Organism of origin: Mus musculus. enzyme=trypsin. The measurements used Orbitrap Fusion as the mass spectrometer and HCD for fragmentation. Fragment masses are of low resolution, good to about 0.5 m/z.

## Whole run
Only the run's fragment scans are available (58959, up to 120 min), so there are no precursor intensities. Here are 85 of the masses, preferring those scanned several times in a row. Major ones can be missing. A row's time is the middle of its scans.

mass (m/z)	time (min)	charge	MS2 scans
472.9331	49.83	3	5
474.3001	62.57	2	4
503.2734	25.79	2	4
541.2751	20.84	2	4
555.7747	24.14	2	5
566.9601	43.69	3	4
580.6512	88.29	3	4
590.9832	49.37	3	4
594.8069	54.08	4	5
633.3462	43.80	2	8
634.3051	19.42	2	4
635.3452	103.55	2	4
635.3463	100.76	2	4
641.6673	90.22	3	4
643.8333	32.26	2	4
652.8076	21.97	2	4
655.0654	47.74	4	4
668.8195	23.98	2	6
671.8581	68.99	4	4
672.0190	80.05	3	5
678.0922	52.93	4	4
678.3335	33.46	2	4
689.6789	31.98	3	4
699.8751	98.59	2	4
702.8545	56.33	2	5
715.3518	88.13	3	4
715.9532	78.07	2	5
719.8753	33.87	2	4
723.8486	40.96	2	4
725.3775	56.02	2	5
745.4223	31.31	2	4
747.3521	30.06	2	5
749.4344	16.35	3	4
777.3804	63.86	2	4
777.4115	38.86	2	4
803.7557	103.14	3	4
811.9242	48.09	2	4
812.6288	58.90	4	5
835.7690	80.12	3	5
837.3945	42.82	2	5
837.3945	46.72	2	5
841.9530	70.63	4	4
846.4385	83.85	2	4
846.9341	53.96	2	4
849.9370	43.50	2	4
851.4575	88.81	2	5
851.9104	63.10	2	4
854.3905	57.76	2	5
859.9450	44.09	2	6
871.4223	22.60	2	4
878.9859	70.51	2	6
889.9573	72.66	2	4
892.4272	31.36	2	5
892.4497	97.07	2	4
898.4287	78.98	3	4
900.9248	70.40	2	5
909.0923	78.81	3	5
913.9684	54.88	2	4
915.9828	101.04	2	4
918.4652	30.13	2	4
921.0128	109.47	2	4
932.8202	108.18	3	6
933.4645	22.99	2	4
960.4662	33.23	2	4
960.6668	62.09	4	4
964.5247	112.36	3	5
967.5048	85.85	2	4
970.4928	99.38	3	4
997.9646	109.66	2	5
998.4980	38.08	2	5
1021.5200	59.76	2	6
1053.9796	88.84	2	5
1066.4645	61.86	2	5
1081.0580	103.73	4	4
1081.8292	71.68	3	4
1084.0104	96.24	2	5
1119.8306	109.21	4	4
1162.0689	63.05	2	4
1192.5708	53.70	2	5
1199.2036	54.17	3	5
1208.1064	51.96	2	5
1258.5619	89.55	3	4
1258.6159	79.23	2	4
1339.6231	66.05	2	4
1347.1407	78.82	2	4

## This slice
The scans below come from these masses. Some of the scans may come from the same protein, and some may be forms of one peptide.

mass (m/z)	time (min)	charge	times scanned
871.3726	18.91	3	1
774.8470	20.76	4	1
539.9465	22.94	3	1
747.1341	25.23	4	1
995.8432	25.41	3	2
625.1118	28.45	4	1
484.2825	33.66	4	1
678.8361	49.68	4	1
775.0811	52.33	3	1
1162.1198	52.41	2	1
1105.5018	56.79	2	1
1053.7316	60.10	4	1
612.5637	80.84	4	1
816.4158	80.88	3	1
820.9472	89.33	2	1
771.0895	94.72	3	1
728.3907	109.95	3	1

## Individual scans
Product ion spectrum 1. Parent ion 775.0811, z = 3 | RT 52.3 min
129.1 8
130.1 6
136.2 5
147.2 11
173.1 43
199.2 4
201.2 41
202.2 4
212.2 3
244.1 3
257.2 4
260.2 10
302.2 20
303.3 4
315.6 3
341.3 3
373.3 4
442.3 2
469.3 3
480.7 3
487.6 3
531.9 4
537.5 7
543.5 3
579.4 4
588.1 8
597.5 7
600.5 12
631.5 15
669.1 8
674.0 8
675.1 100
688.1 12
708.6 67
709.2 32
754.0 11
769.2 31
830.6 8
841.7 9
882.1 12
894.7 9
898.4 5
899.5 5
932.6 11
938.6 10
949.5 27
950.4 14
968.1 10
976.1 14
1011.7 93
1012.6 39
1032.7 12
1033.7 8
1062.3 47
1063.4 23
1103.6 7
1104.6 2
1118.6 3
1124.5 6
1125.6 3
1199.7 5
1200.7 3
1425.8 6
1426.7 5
Assignments: 147.2 y1+, 260.2 y2+, 373.3 y3+, 949.5 y8+, 531.9 y9++, 1199.7 y10+, 600.5 y10++, 1425.8 y12+, 841.7 y14++, 1011.7 y17++, 675.1 y17+++, 1062.3 y18++, 708.6 y18+++, 1118.6 y19++, 201.2 b2+, 302.2 b3+, 898.4 b8+, 1124.5 b10+, 631.5 b11++, 688.1 b12++, 830.6 b15++, 894.7 b16++, 976.1 b17++, 1032.7 b18++, 129.1 y1-H2O+, 932.6 y8-NH3+, 173.1 a2+, 769.2 parent-H2O+++, 136.2 imm(Y), 950.4 y8+ 13C, 1125.6 b10+ 13C, 1200.7 y10+ 13C, 1426.7 y12+ 13C
What it could be:
- SITPNEKQPEHLGLDQYIIK (99%)

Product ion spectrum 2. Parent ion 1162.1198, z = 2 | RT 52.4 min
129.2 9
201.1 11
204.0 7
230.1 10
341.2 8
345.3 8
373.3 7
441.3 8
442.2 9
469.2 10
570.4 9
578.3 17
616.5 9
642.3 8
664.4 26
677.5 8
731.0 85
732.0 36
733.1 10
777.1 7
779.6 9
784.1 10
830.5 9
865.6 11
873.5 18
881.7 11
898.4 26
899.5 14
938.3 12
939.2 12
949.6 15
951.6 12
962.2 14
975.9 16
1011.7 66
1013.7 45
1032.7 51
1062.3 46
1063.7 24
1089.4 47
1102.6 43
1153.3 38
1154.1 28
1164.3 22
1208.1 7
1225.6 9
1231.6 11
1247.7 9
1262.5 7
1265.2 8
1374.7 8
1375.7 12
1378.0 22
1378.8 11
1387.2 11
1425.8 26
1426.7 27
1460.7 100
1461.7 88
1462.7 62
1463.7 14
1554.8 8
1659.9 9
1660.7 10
The same neutral mass as scan 1, at another charge and at about the same time. Shared peaks include scan 1's b15++, b17++, b18++, y3+, y8+, y12+, y17++ and y18++.
Assignments: 373.3 y3+, 664.4 y5+, 779.6 y6+, 949.6 y8+, 1425.8 y12+, 1011.7 y17++, 1062.3 y18++, 201.1 b2+, 642.3 b6+, 898.4 b8+, 1374.7 b12+, 1659.9 b15+, 830.5 b15++, 975.9 b17++, 1032.7 b18++, 1089.4 b19++, 1153.3 parent-H2O++, 899.5 b8+ 13C, 1426.7 y12+ 13C, 1660.7 b15+ 13C
What it could be:
- SITPNEKQPEHLGLDQYIIK (99%)

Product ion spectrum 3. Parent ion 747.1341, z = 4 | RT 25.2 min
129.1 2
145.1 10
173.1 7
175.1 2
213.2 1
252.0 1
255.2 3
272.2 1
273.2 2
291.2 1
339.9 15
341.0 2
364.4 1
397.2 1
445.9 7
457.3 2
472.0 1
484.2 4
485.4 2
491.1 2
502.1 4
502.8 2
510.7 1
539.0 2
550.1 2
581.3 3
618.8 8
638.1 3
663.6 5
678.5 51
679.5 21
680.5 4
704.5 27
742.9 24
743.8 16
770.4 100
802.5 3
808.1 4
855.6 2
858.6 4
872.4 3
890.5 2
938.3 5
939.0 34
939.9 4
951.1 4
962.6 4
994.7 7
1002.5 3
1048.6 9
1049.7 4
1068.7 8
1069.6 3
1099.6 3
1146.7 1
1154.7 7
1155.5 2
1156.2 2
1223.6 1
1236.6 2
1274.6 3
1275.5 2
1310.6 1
Assignments: 175.1 y1+, 484.2 y4+, 581.3 y5+, 678.5 y6+, 339.9 y6++, 890.5 y8+, 445.9 y8++, 808.1 y15++, 858.6 y16++, 951.1 y18++, 994.7 y19++, 663.6 y19+++, 939.0 y27+++, 173.1 b2+, 855.6 b17++, 618.8 b19+++, 1048.6 b21++, 1154.7 b23++, 770.4 b23+++, 872.4 y8-H2O+, 1068.7 b11-NH3+, 145.1 a2+, 742.9 parent-H2O++++, 679.5 y6+ 13C, 1069.6 b11-NH3+ 13C
What it could be:
- TAPSRPTSTVSGQTSNHSGNKPDPPPVLR (99%)

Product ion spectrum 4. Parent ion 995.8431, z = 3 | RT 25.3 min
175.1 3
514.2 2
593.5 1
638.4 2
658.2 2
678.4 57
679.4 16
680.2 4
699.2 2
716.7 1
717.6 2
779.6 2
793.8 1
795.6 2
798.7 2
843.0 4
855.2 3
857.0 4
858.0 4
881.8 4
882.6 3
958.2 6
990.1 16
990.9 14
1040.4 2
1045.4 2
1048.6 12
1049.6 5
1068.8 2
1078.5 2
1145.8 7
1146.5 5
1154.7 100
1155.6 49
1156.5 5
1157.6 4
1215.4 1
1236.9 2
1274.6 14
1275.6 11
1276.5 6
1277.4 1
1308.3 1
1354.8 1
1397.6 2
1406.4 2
Same neutral mass as scan 3, in a different charge state and at about the same time. Shared peaks include that scan's b17++, b21++, b23++, y1+ and y6+.
Assignments: 175.1 y1+, 678.4 y6+, 855.2 b17++, 1048.6 b21++, 1154.7 b23++, 1145.8 b23-H2O++, 990.1 parent-H2O+++, 679.4 y6+ 13C
What it could be:
- TAPSRPTSTVSGQTSNHSGNKPDPPPVLR (90%)

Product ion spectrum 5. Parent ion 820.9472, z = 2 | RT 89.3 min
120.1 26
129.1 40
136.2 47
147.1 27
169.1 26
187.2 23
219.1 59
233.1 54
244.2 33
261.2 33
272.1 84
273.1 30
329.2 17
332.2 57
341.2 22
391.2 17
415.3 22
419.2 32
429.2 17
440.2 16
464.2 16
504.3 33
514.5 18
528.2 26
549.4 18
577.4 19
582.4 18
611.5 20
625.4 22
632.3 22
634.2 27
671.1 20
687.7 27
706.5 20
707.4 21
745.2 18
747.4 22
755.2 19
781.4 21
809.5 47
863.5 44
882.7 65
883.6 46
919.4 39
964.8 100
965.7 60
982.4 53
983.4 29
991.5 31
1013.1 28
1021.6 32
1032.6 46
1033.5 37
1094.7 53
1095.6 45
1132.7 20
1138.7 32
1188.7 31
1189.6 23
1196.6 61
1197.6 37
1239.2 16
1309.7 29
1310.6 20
Assignments: 147.1 y1+, 577.4 y5+, 781.4 y7+, 391.2 y7++, 982.4 y9+, 1196.6 y11+, 1309.7 y12+, 219.1 b2+, 332.2 b3+, 129.1 y1-H2O+, 329.2 y3-H2O+, 528.2 b5-H2O+, 120.1 imm(F), 983.4 y9+ 13C, 1197.6 y11+ 13C, 1310.6 y12+ 13C
What it could be:
- AFIITINSFGTELSK (98%)

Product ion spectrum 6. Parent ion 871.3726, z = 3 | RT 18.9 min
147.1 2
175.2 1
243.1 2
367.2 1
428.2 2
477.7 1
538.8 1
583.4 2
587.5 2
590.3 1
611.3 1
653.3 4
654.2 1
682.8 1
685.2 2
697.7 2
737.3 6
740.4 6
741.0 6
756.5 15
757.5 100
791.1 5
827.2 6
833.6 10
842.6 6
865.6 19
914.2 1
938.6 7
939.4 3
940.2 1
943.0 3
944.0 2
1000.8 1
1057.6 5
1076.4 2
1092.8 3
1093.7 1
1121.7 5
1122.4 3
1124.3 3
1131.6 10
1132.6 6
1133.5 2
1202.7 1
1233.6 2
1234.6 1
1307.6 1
Assignments: 737.3 y7+, 653.3 y13++, 943.0 y19++, 1092.8 y23++, 1121.7 y24++, 791.1 y25+++, 833.6 y26+++, 428.2 b4+, 1307.6 b14+, 938.6 b20++, 757.5 a9+, 865.6 parent-H2O+++
What it could be:
- (+42.01)-AEQGAGGDGHRGGDGATHSDPASDGYK (99%)

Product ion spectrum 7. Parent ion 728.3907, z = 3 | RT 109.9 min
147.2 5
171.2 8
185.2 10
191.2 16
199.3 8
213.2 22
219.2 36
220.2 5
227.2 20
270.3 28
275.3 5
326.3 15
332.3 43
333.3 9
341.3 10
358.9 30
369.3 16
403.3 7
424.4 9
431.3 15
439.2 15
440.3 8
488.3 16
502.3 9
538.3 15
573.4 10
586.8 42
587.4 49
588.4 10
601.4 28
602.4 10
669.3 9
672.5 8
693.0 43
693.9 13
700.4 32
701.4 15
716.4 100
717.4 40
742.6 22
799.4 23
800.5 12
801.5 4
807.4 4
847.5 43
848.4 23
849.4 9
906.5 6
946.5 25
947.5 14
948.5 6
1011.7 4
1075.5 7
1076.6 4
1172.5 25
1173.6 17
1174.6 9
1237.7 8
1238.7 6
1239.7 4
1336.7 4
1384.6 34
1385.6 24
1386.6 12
Assignments: 147.2 y1+, 275.3 y2+, 716.4 y6+, 358.9 y6++, 847.5 y7+, 424.4 y7++, 946.5 y8+, 1075.5 y9+, 538.3 y9++, 1172.5 y10+, 586.8 y10++, 1384.6 y12+, 693.0 y12++, 742.6 y13++, 219.2 b2+, 332.3 b3+, 431.3 b4+, 488.3 b5+, 601.4 b6+, 700.4 b7+, 799.4 b8+, 1011.7 b10+, 1237.7 b12+, 1336.7 b13+, 669.3 b13++, 191.2 a2+, 403.3 a4+, 573.4 a6+, 672.5 a7+, 602.4 b6+ 13C, 701.4 b7+ 13C, 717.4 y6+ 13C, 800.5 b8+ 13C, 947.5 y8+ 13C, 1076.6 y9+ 13C, 1173.6 y10+ 13C, 1238.7 b12+ 13C, 1385.6 y12+ 13C
What it could be:
- AFLVGIVVPDPEVMPSWAQK (99%)

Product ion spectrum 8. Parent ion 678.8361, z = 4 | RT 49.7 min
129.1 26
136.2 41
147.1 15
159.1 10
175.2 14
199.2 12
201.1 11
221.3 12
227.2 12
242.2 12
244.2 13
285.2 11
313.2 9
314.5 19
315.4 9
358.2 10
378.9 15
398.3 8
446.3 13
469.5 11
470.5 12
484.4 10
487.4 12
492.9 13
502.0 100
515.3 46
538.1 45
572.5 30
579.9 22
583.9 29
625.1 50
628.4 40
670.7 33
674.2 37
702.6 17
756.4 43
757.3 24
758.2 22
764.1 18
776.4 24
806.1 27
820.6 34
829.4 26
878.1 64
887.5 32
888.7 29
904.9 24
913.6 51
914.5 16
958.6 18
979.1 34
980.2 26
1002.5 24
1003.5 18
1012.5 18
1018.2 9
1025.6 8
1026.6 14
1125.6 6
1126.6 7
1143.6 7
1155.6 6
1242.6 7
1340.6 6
Assignments: 147.1 y1+, 446.3 y4+, 1012.5 y9+, 1125.6 y10+, 1340.6 y12+, 670.7 y12++, 820.6 y15++, 878.1 y16++, 913.6 y17++, 979.1 y18++, 244.2 b2+, 515.3 b5+, 628.4 b6+, 756.4 b7+, 378.9 b7++, 887.5 b8+, 958.6 b9+, 129.1 y1-H2O+, 227.2 b2-NH3+, 313.2 b3-H2O+, 757.3 b7+ 13C
What it could be:
- KDSALIQMADGNQSQLAMNHLNGQK (99%)

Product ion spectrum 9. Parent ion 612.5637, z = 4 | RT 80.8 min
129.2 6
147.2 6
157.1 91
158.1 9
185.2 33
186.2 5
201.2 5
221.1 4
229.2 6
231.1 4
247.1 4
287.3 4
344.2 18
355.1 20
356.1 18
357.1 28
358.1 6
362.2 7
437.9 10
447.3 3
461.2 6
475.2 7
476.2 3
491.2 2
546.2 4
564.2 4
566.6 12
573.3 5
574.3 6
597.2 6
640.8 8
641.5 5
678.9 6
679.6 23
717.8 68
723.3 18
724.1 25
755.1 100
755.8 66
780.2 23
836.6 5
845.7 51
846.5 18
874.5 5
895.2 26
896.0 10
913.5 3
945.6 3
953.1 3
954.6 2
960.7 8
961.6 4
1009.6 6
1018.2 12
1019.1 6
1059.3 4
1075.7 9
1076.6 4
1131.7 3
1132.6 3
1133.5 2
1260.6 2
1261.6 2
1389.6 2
Assignments: 147.2 y1+, 874.5 y7+, 437.9 y7++, 1131.7 y10+, 566.6 y10++, 1260.6 y11+, 723.3 y13++, 780.2 y14++, 845.7 y15++, 895.2 y16++, 597.2 y16+++, 960.7 y17++, 640.8 y17+++, 1018.2 y18++, 1075.7 y19++, 717.8 y19+++, 755.1 y20+++, 185.2 b2+, 1059.3 b10+, 129.2 y1-H2O+, 229.2 y2-NH3+, 357.1 y3-NH3+, 157.1 a2+, 358.1 y3-NH3+ 13C, 1261.6 y11+ 13C
What it could be:
- AILDDMVMLGKESGLHSFEQVK (99%)

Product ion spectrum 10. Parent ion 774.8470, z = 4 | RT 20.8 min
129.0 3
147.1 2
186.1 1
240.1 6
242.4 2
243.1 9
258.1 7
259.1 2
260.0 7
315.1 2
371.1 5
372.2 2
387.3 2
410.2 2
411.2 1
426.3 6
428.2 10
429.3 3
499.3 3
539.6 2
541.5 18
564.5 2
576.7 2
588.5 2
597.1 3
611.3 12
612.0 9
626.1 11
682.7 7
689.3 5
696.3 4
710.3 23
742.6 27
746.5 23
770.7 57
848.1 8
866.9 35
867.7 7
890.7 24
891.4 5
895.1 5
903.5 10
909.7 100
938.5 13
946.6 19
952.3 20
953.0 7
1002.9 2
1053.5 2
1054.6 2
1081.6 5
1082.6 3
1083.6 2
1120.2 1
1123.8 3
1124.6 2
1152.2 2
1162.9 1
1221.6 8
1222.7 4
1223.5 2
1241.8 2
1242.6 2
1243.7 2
Against scan 6, this peptide measures about 484.26 Da heavier. The peaks in common include scan 6's b4+ and b20++. Shifted by that mass, divided by the ion's charge: that scan's y7+ to 1221.6 (y11+ here), y25+++ to 952.3 (y29+++ here).
Assignments: 147.1 y1+, 426.3 y7++, 1053.5 y9+, 1221.6 y11+, 611.3 y11++, 1242.6 y24++, 890.7 y27+++, 909.7 y28+++, 952.3 y29+++, 243.1 b2+, 371.1 b3+, 428.2 b4+, 499.3 b5+, 938.5 b20++, 626.1 b20+++, 1123.8 b24++, 129.0 y1-H2O+, 258.1 y2-H2O+, 903.5 y28-H2O+++, 710.3 b8-H2O+, 866.9 y16++ or y26+++, 770.7 parent-H2O++++, 372.2 b3+ 13C, 429.3 b4+ 13C, 1222.7 y11+ 13C
What it could be:
- (+42.01)-AEQGAGGDGHRGGDGATHSDPASDGYKVQEK (99%)

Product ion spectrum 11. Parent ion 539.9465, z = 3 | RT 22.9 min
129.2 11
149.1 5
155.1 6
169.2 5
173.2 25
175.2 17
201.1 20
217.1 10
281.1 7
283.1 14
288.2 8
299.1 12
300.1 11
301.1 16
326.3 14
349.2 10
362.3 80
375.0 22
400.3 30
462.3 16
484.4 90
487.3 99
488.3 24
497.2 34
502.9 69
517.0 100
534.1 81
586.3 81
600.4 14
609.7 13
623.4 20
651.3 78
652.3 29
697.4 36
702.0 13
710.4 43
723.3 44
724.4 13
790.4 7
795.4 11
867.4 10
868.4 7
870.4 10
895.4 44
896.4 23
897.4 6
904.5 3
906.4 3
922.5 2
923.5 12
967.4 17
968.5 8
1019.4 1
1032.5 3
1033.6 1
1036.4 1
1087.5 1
Assignments: 175.2 y1+, 400.3 y4+, 487.3 y5+, 586.3 y6+, 723.3 y7+, 362.3 y7++, 870.4 y8+, 967.4 y9+, 484.4 y9++, 497.2 y13+++, 651.3 b5+, 326.3 b5++, 375.0 b6++, 895.4 b7+, 299.1 b7+++, 1032.5 b8+, 517.0 b8++, 609.7 b10++, 488.3 y5+ 13C, 652.3 b5+ 13C, 724.4 y7+ 13C, 896.4 b7+ 13C, 968.5 y9+ 13C, 1033.6 b8+ 13C
What it could be:
- EREHVPFHVSPGAR (99%)

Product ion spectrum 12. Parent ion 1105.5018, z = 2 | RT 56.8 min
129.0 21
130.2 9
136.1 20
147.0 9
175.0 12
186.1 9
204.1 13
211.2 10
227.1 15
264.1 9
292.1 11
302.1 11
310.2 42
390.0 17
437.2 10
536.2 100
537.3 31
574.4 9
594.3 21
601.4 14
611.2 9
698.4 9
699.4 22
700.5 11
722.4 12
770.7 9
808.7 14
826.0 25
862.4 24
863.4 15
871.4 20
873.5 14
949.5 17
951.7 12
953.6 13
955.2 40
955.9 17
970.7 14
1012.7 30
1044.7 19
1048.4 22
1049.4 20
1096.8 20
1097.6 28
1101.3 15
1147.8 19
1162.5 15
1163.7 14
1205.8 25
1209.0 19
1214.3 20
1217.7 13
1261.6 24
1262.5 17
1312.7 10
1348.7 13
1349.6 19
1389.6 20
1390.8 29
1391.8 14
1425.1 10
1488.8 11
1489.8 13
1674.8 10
Assignments: 147.0 y1+, 310.2 y2+, 536.2 y4+, 699.4 y5+, 862.4 y6+, 1048.4 y8+, 574.4 y9++, 1261.6 y10+, 1389.6 y11+, 1488.8 y12+, 873.5 y14++, 955.2 y15++, 1012.7 y16++, 302.1 b3+, 594.3 b5+, 722.4 b6+, 949.5 b8+, 1162.5 b10+, 1348.7 b12+, 1674.8 b14+, 129.0 y1-H2O+, 437.2 a4+, 1096.8 parent-H2O++, 136.1 imm(Y), 537.3 y4+ 13C, 700.5 y5+ 13C, 863.4 y6+ 13C, 1262.5 y10+ 13C
What it could be:
- ADDYEQVKNVADYYPEYK (99%)

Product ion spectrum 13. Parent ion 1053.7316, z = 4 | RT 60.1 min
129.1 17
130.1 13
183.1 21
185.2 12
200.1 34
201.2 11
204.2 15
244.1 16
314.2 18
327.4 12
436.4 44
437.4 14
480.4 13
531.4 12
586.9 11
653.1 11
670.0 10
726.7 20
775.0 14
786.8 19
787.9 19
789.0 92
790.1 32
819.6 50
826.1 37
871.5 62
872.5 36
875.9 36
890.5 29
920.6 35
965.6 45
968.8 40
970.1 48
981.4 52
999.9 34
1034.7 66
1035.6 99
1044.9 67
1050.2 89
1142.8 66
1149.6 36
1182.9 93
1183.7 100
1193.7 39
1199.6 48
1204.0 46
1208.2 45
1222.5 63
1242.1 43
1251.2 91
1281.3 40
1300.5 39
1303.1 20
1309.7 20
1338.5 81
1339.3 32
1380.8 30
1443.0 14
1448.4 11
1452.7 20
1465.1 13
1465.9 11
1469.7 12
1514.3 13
Assignments: 204.2 y2+, 871.5 y9+, 436.4 y9++, 819.6 y16++, 875.9 y17++, 970.1 y19++, 1034.7 y20++, 1281.3 y24++, 920.6 y26+++, 968.8 y28+++, 1050.2 y30+++, 1251.2 y36+++, 200.1 b2+, 314.2 b3+, 1452.7 b14+, 826.1 b16++, 129.1 y1-H2O+, 183.1 b2-NH3+, 726.7 b14++ or y21-H2O+++, 872.5 y9+ 13C
What it could be:
- AQNFSSGSREPFSGPTFMSQETSLGSSQYEDPRGAQSAGK isolated at M+1 (90%)

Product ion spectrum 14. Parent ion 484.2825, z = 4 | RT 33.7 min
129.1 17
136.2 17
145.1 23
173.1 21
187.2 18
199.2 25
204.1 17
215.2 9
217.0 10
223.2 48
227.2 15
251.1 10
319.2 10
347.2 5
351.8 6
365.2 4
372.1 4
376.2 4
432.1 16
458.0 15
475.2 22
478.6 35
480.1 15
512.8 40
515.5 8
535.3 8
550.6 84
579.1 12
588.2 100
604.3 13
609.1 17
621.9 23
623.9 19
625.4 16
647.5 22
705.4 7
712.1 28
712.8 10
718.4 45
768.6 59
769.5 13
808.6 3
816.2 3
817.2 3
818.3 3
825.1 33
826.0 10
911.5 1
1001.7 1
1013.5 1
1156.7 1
Assignments: 515.5 y5+, 1156.7 y10+, 579.1 y10++, 647.5 y11++, 432.1 y11+++, 712.1 y12++, 475.2 y12+++, 768.6 y13++, 512.8 y13+++, 825.1 y14++, 550.6 y14+++, 588.2 y15+++, 621.9 y16+++, 173.1 b2+, 129.1 y1-H2O+, 816.2 y14-H2O++, 145.1 a2+, 480.1 parent-H2O++++
What it could be:
- ATLLLEHVERKETPGLK (98%)

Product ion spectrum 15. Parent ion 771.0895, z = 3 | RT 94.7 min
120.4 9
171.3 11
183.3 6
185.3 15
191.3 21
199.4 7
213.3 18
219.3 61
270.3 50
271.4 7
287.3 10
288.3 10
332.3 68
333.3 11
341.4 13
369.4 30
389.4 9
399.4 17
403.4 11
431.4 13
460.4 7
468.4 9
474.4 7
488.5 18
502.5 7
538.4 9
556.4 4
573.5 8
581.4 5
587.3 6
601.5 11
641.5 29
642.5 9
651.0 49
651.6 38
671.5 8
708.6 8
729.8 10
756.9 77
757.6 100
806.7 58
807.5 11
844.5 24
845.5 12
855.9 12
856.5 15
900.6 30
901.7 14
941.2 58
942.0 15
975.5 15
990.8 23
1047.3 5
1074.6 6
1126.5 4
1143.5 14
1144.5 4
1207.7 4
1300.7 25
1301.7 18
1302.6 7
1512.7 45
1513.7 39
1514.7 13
Relative to scan 7, the neutral mass is about 128.10 Da heavier. Shared peaks include scan 7's b2+, b3+, b4+ and b6+. Moved by the same mass: scan 7's y2+ to 403.4 (y3+ here), y6+ to 844.5 (y7+ here), y7+ to 975.5 (y8+ here), y8+ to 1074.6 (y9+ here), y10+ to 1300.7 (y11+ here).
Assignments: 403.4 y3+, 474.4 y4+, 844.5 y7+, 975.5 y8+, 1074.6 y9+, 1300.7 y11+, 651.0 y11++, 708.6 y12++, 1512.7 y13+, 756.9 y13++, 806.7 y14++, 855.9 y15++, 941.2 y17++, 990.8 y18++, 1047.3 y19++, 219.3 b2+, 332.3 b3+, 431.4 b4+, 601.5 b6+, 191.3 a2+, 460.4 a5+, 573.5 a6+, 488.5 b5+ or y8++, 120.4 imm(F), 845.5 y7+ 13C, 1301.7 y11+ 13C, 1513.7 y13+ 13C
What it could be:
- AFLVGIVVPDPEVMPSWAQKK (98%)

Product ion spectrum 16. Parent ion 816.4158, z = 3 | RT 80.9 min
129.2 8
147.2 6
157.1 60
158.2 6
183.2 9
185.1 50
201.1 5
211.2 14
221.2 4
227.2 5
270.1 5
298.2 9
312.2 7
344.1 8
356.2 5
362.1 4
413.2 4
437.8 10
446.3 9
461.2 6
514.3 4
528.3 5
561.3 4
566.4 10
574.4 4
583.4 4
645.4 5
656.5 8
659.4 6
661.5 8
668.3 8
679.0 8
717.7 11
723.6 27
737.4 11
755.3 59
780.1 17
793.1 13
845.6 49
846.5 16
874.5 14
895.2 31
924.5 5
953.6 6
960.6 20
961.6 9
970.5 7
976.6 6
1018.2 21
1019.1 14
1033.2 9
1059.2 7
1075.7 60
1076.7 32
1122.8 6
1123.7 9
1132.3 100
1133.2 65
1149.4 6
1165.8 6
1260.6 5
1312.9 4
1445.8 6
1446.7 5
Same neutral mass as scan 9, in a different charge state and at about the same time. Shared peaks include that scan's y14++, y15++, y16++, y17++, y18++, y19++, y19+++ and y20+++.
Assignments: 147.2 y1+, 737.4 y6+, 874.5 y7+, 437.8 y7++, 566.4 y10++, 1260.6 y11+, 1445.8 y13+, 723.6 y13++, 780.1 y14++, 845.6 y15++, 895.2 y16++, 960.6 y17++, 1018.2 y18++, 1075.7 y19++, 717.7 y19+++, 1132.3 y20++, 755.3 y20+++, 793.1 y21+++, 185.1 b2+, 298.2 b3+, 413.2 b4+, 528.3 b5+, 659.4 b6+, 129.2 y1-H2O+, 356.2 y3-H2O+, 970.5 y8-NH3+, 157.1 a2+, 270.1 a3+, 1446.7 y13+ 13C
What it could be:
- AILDDMVMLGKESGLHSFEQVK (99%)

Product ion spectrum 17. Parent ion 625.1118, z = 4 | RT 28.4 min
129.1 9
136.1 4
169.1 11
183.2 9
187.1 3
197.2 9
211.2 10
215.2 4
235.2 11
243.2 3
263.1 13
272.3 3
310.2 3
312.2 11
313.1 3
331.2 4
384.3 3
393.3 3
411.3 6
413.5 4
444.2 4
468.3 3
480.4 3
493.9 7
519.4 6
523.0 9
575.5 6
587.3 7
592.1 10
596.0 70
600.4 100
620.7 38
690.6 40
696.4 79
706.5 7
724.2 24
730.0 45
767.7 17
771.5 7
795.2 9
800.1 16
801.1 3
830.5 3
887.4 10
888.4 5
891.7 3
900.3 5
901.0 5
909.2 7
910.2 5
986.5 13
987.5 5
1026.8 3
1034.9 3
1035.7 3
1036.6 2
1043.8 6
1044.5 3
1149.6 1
Assignments: 1149.6 y9+, 575.5 y9++, 696.4 y11++, 197.2 b2+, 310.2 b3+, 411.3 b4+, 263.1 b5++, 690.6 y18-H2O+++, 393.3 b4-H2O+, 169.1 a2+, 620.7 parent-H2O++++, 136.1 imm(Y)
What it could be:
- VPLTNAVLAVKEINVNINEYKR (80%)

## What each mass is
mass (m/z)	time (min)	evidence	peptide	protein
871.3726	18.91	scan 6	(+42.01)-AEQGAGGDGHRGGDGATHSDPASDGYK	Map7
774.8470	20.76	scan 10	(+42.01)-AEQGAGGDGHRGGDGATHSDPASDGYKVQEK	Map7
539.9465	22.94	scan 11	EREHVPFHVSPGAR	Map7
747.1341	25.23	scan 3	TAPSRPTSTVSGQTSNHSGNKPDPPPVLR	Map7
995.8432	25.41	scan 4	TAPSRPTSTVSGQTSNHSGNKPDPPPVLR	Map7
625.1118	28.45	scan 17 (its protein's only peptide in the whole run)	VPLTNAVLAVKEINVNINEYKR (uncertain)	Dnmbp, if the peptide is right (rests on one peptide)
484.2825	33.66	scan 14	ATLLLEHVERKETPGLK	Acsl6
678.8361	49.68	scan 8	KDSALIQMADGNQSQLAMNHLNGQK	Ptbp2
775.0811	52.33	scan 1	SITPNEKQPEHLGLDQYIIK	Micu1
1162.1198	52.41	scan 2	SITPNEKQPEHLGLDQYIIK	Micu1
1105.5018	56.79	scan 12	ADDYEQVKNVADYYPEYK	Atp6v0d1
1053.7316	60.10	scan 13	AQNFSSGSREPFSGPTFMSQETSLGSSQYEDPRGAQSAGK isolated at M+1	Dido1
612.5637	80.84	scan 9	AILDDMVMLGKESGLHSFEQVK	Acsl6
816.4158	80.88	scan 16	AILDDMVMLGKESGLHSFEQVK	Acsl6
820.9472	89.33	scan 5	AFIITINSFGTELSK	Atp6v0d1
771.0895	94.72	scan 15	AFLVGIVVPDPEVMPSWAQKK	Acsl6
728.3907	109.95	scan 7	AFLVGIVVPDPEVMPSWAQK	Acsl6

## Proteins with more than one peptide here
- Scans 3, 4, 6, 10 and 11: 4 peptides of Ensconsin (Map7, O88735). These scans cover residues 2-32, 34-62 and 299-312 of its 730 residues.
- Scans 5 and 12: 2 peptides of V-type proton ATPase subunit d 1 (Atp6v0d1, P51863). These scans cover residues 220-234 and 258-275 of its 351 residues.
- Scans 7, 9, 14, 15 and 16: 4 peptides of Long-chain-fatty-acid--CoA ligase 6 (Acsl6, Q91WC3). These scans cover residues 206-222, 595-615 and 633-654 of its 697 residues.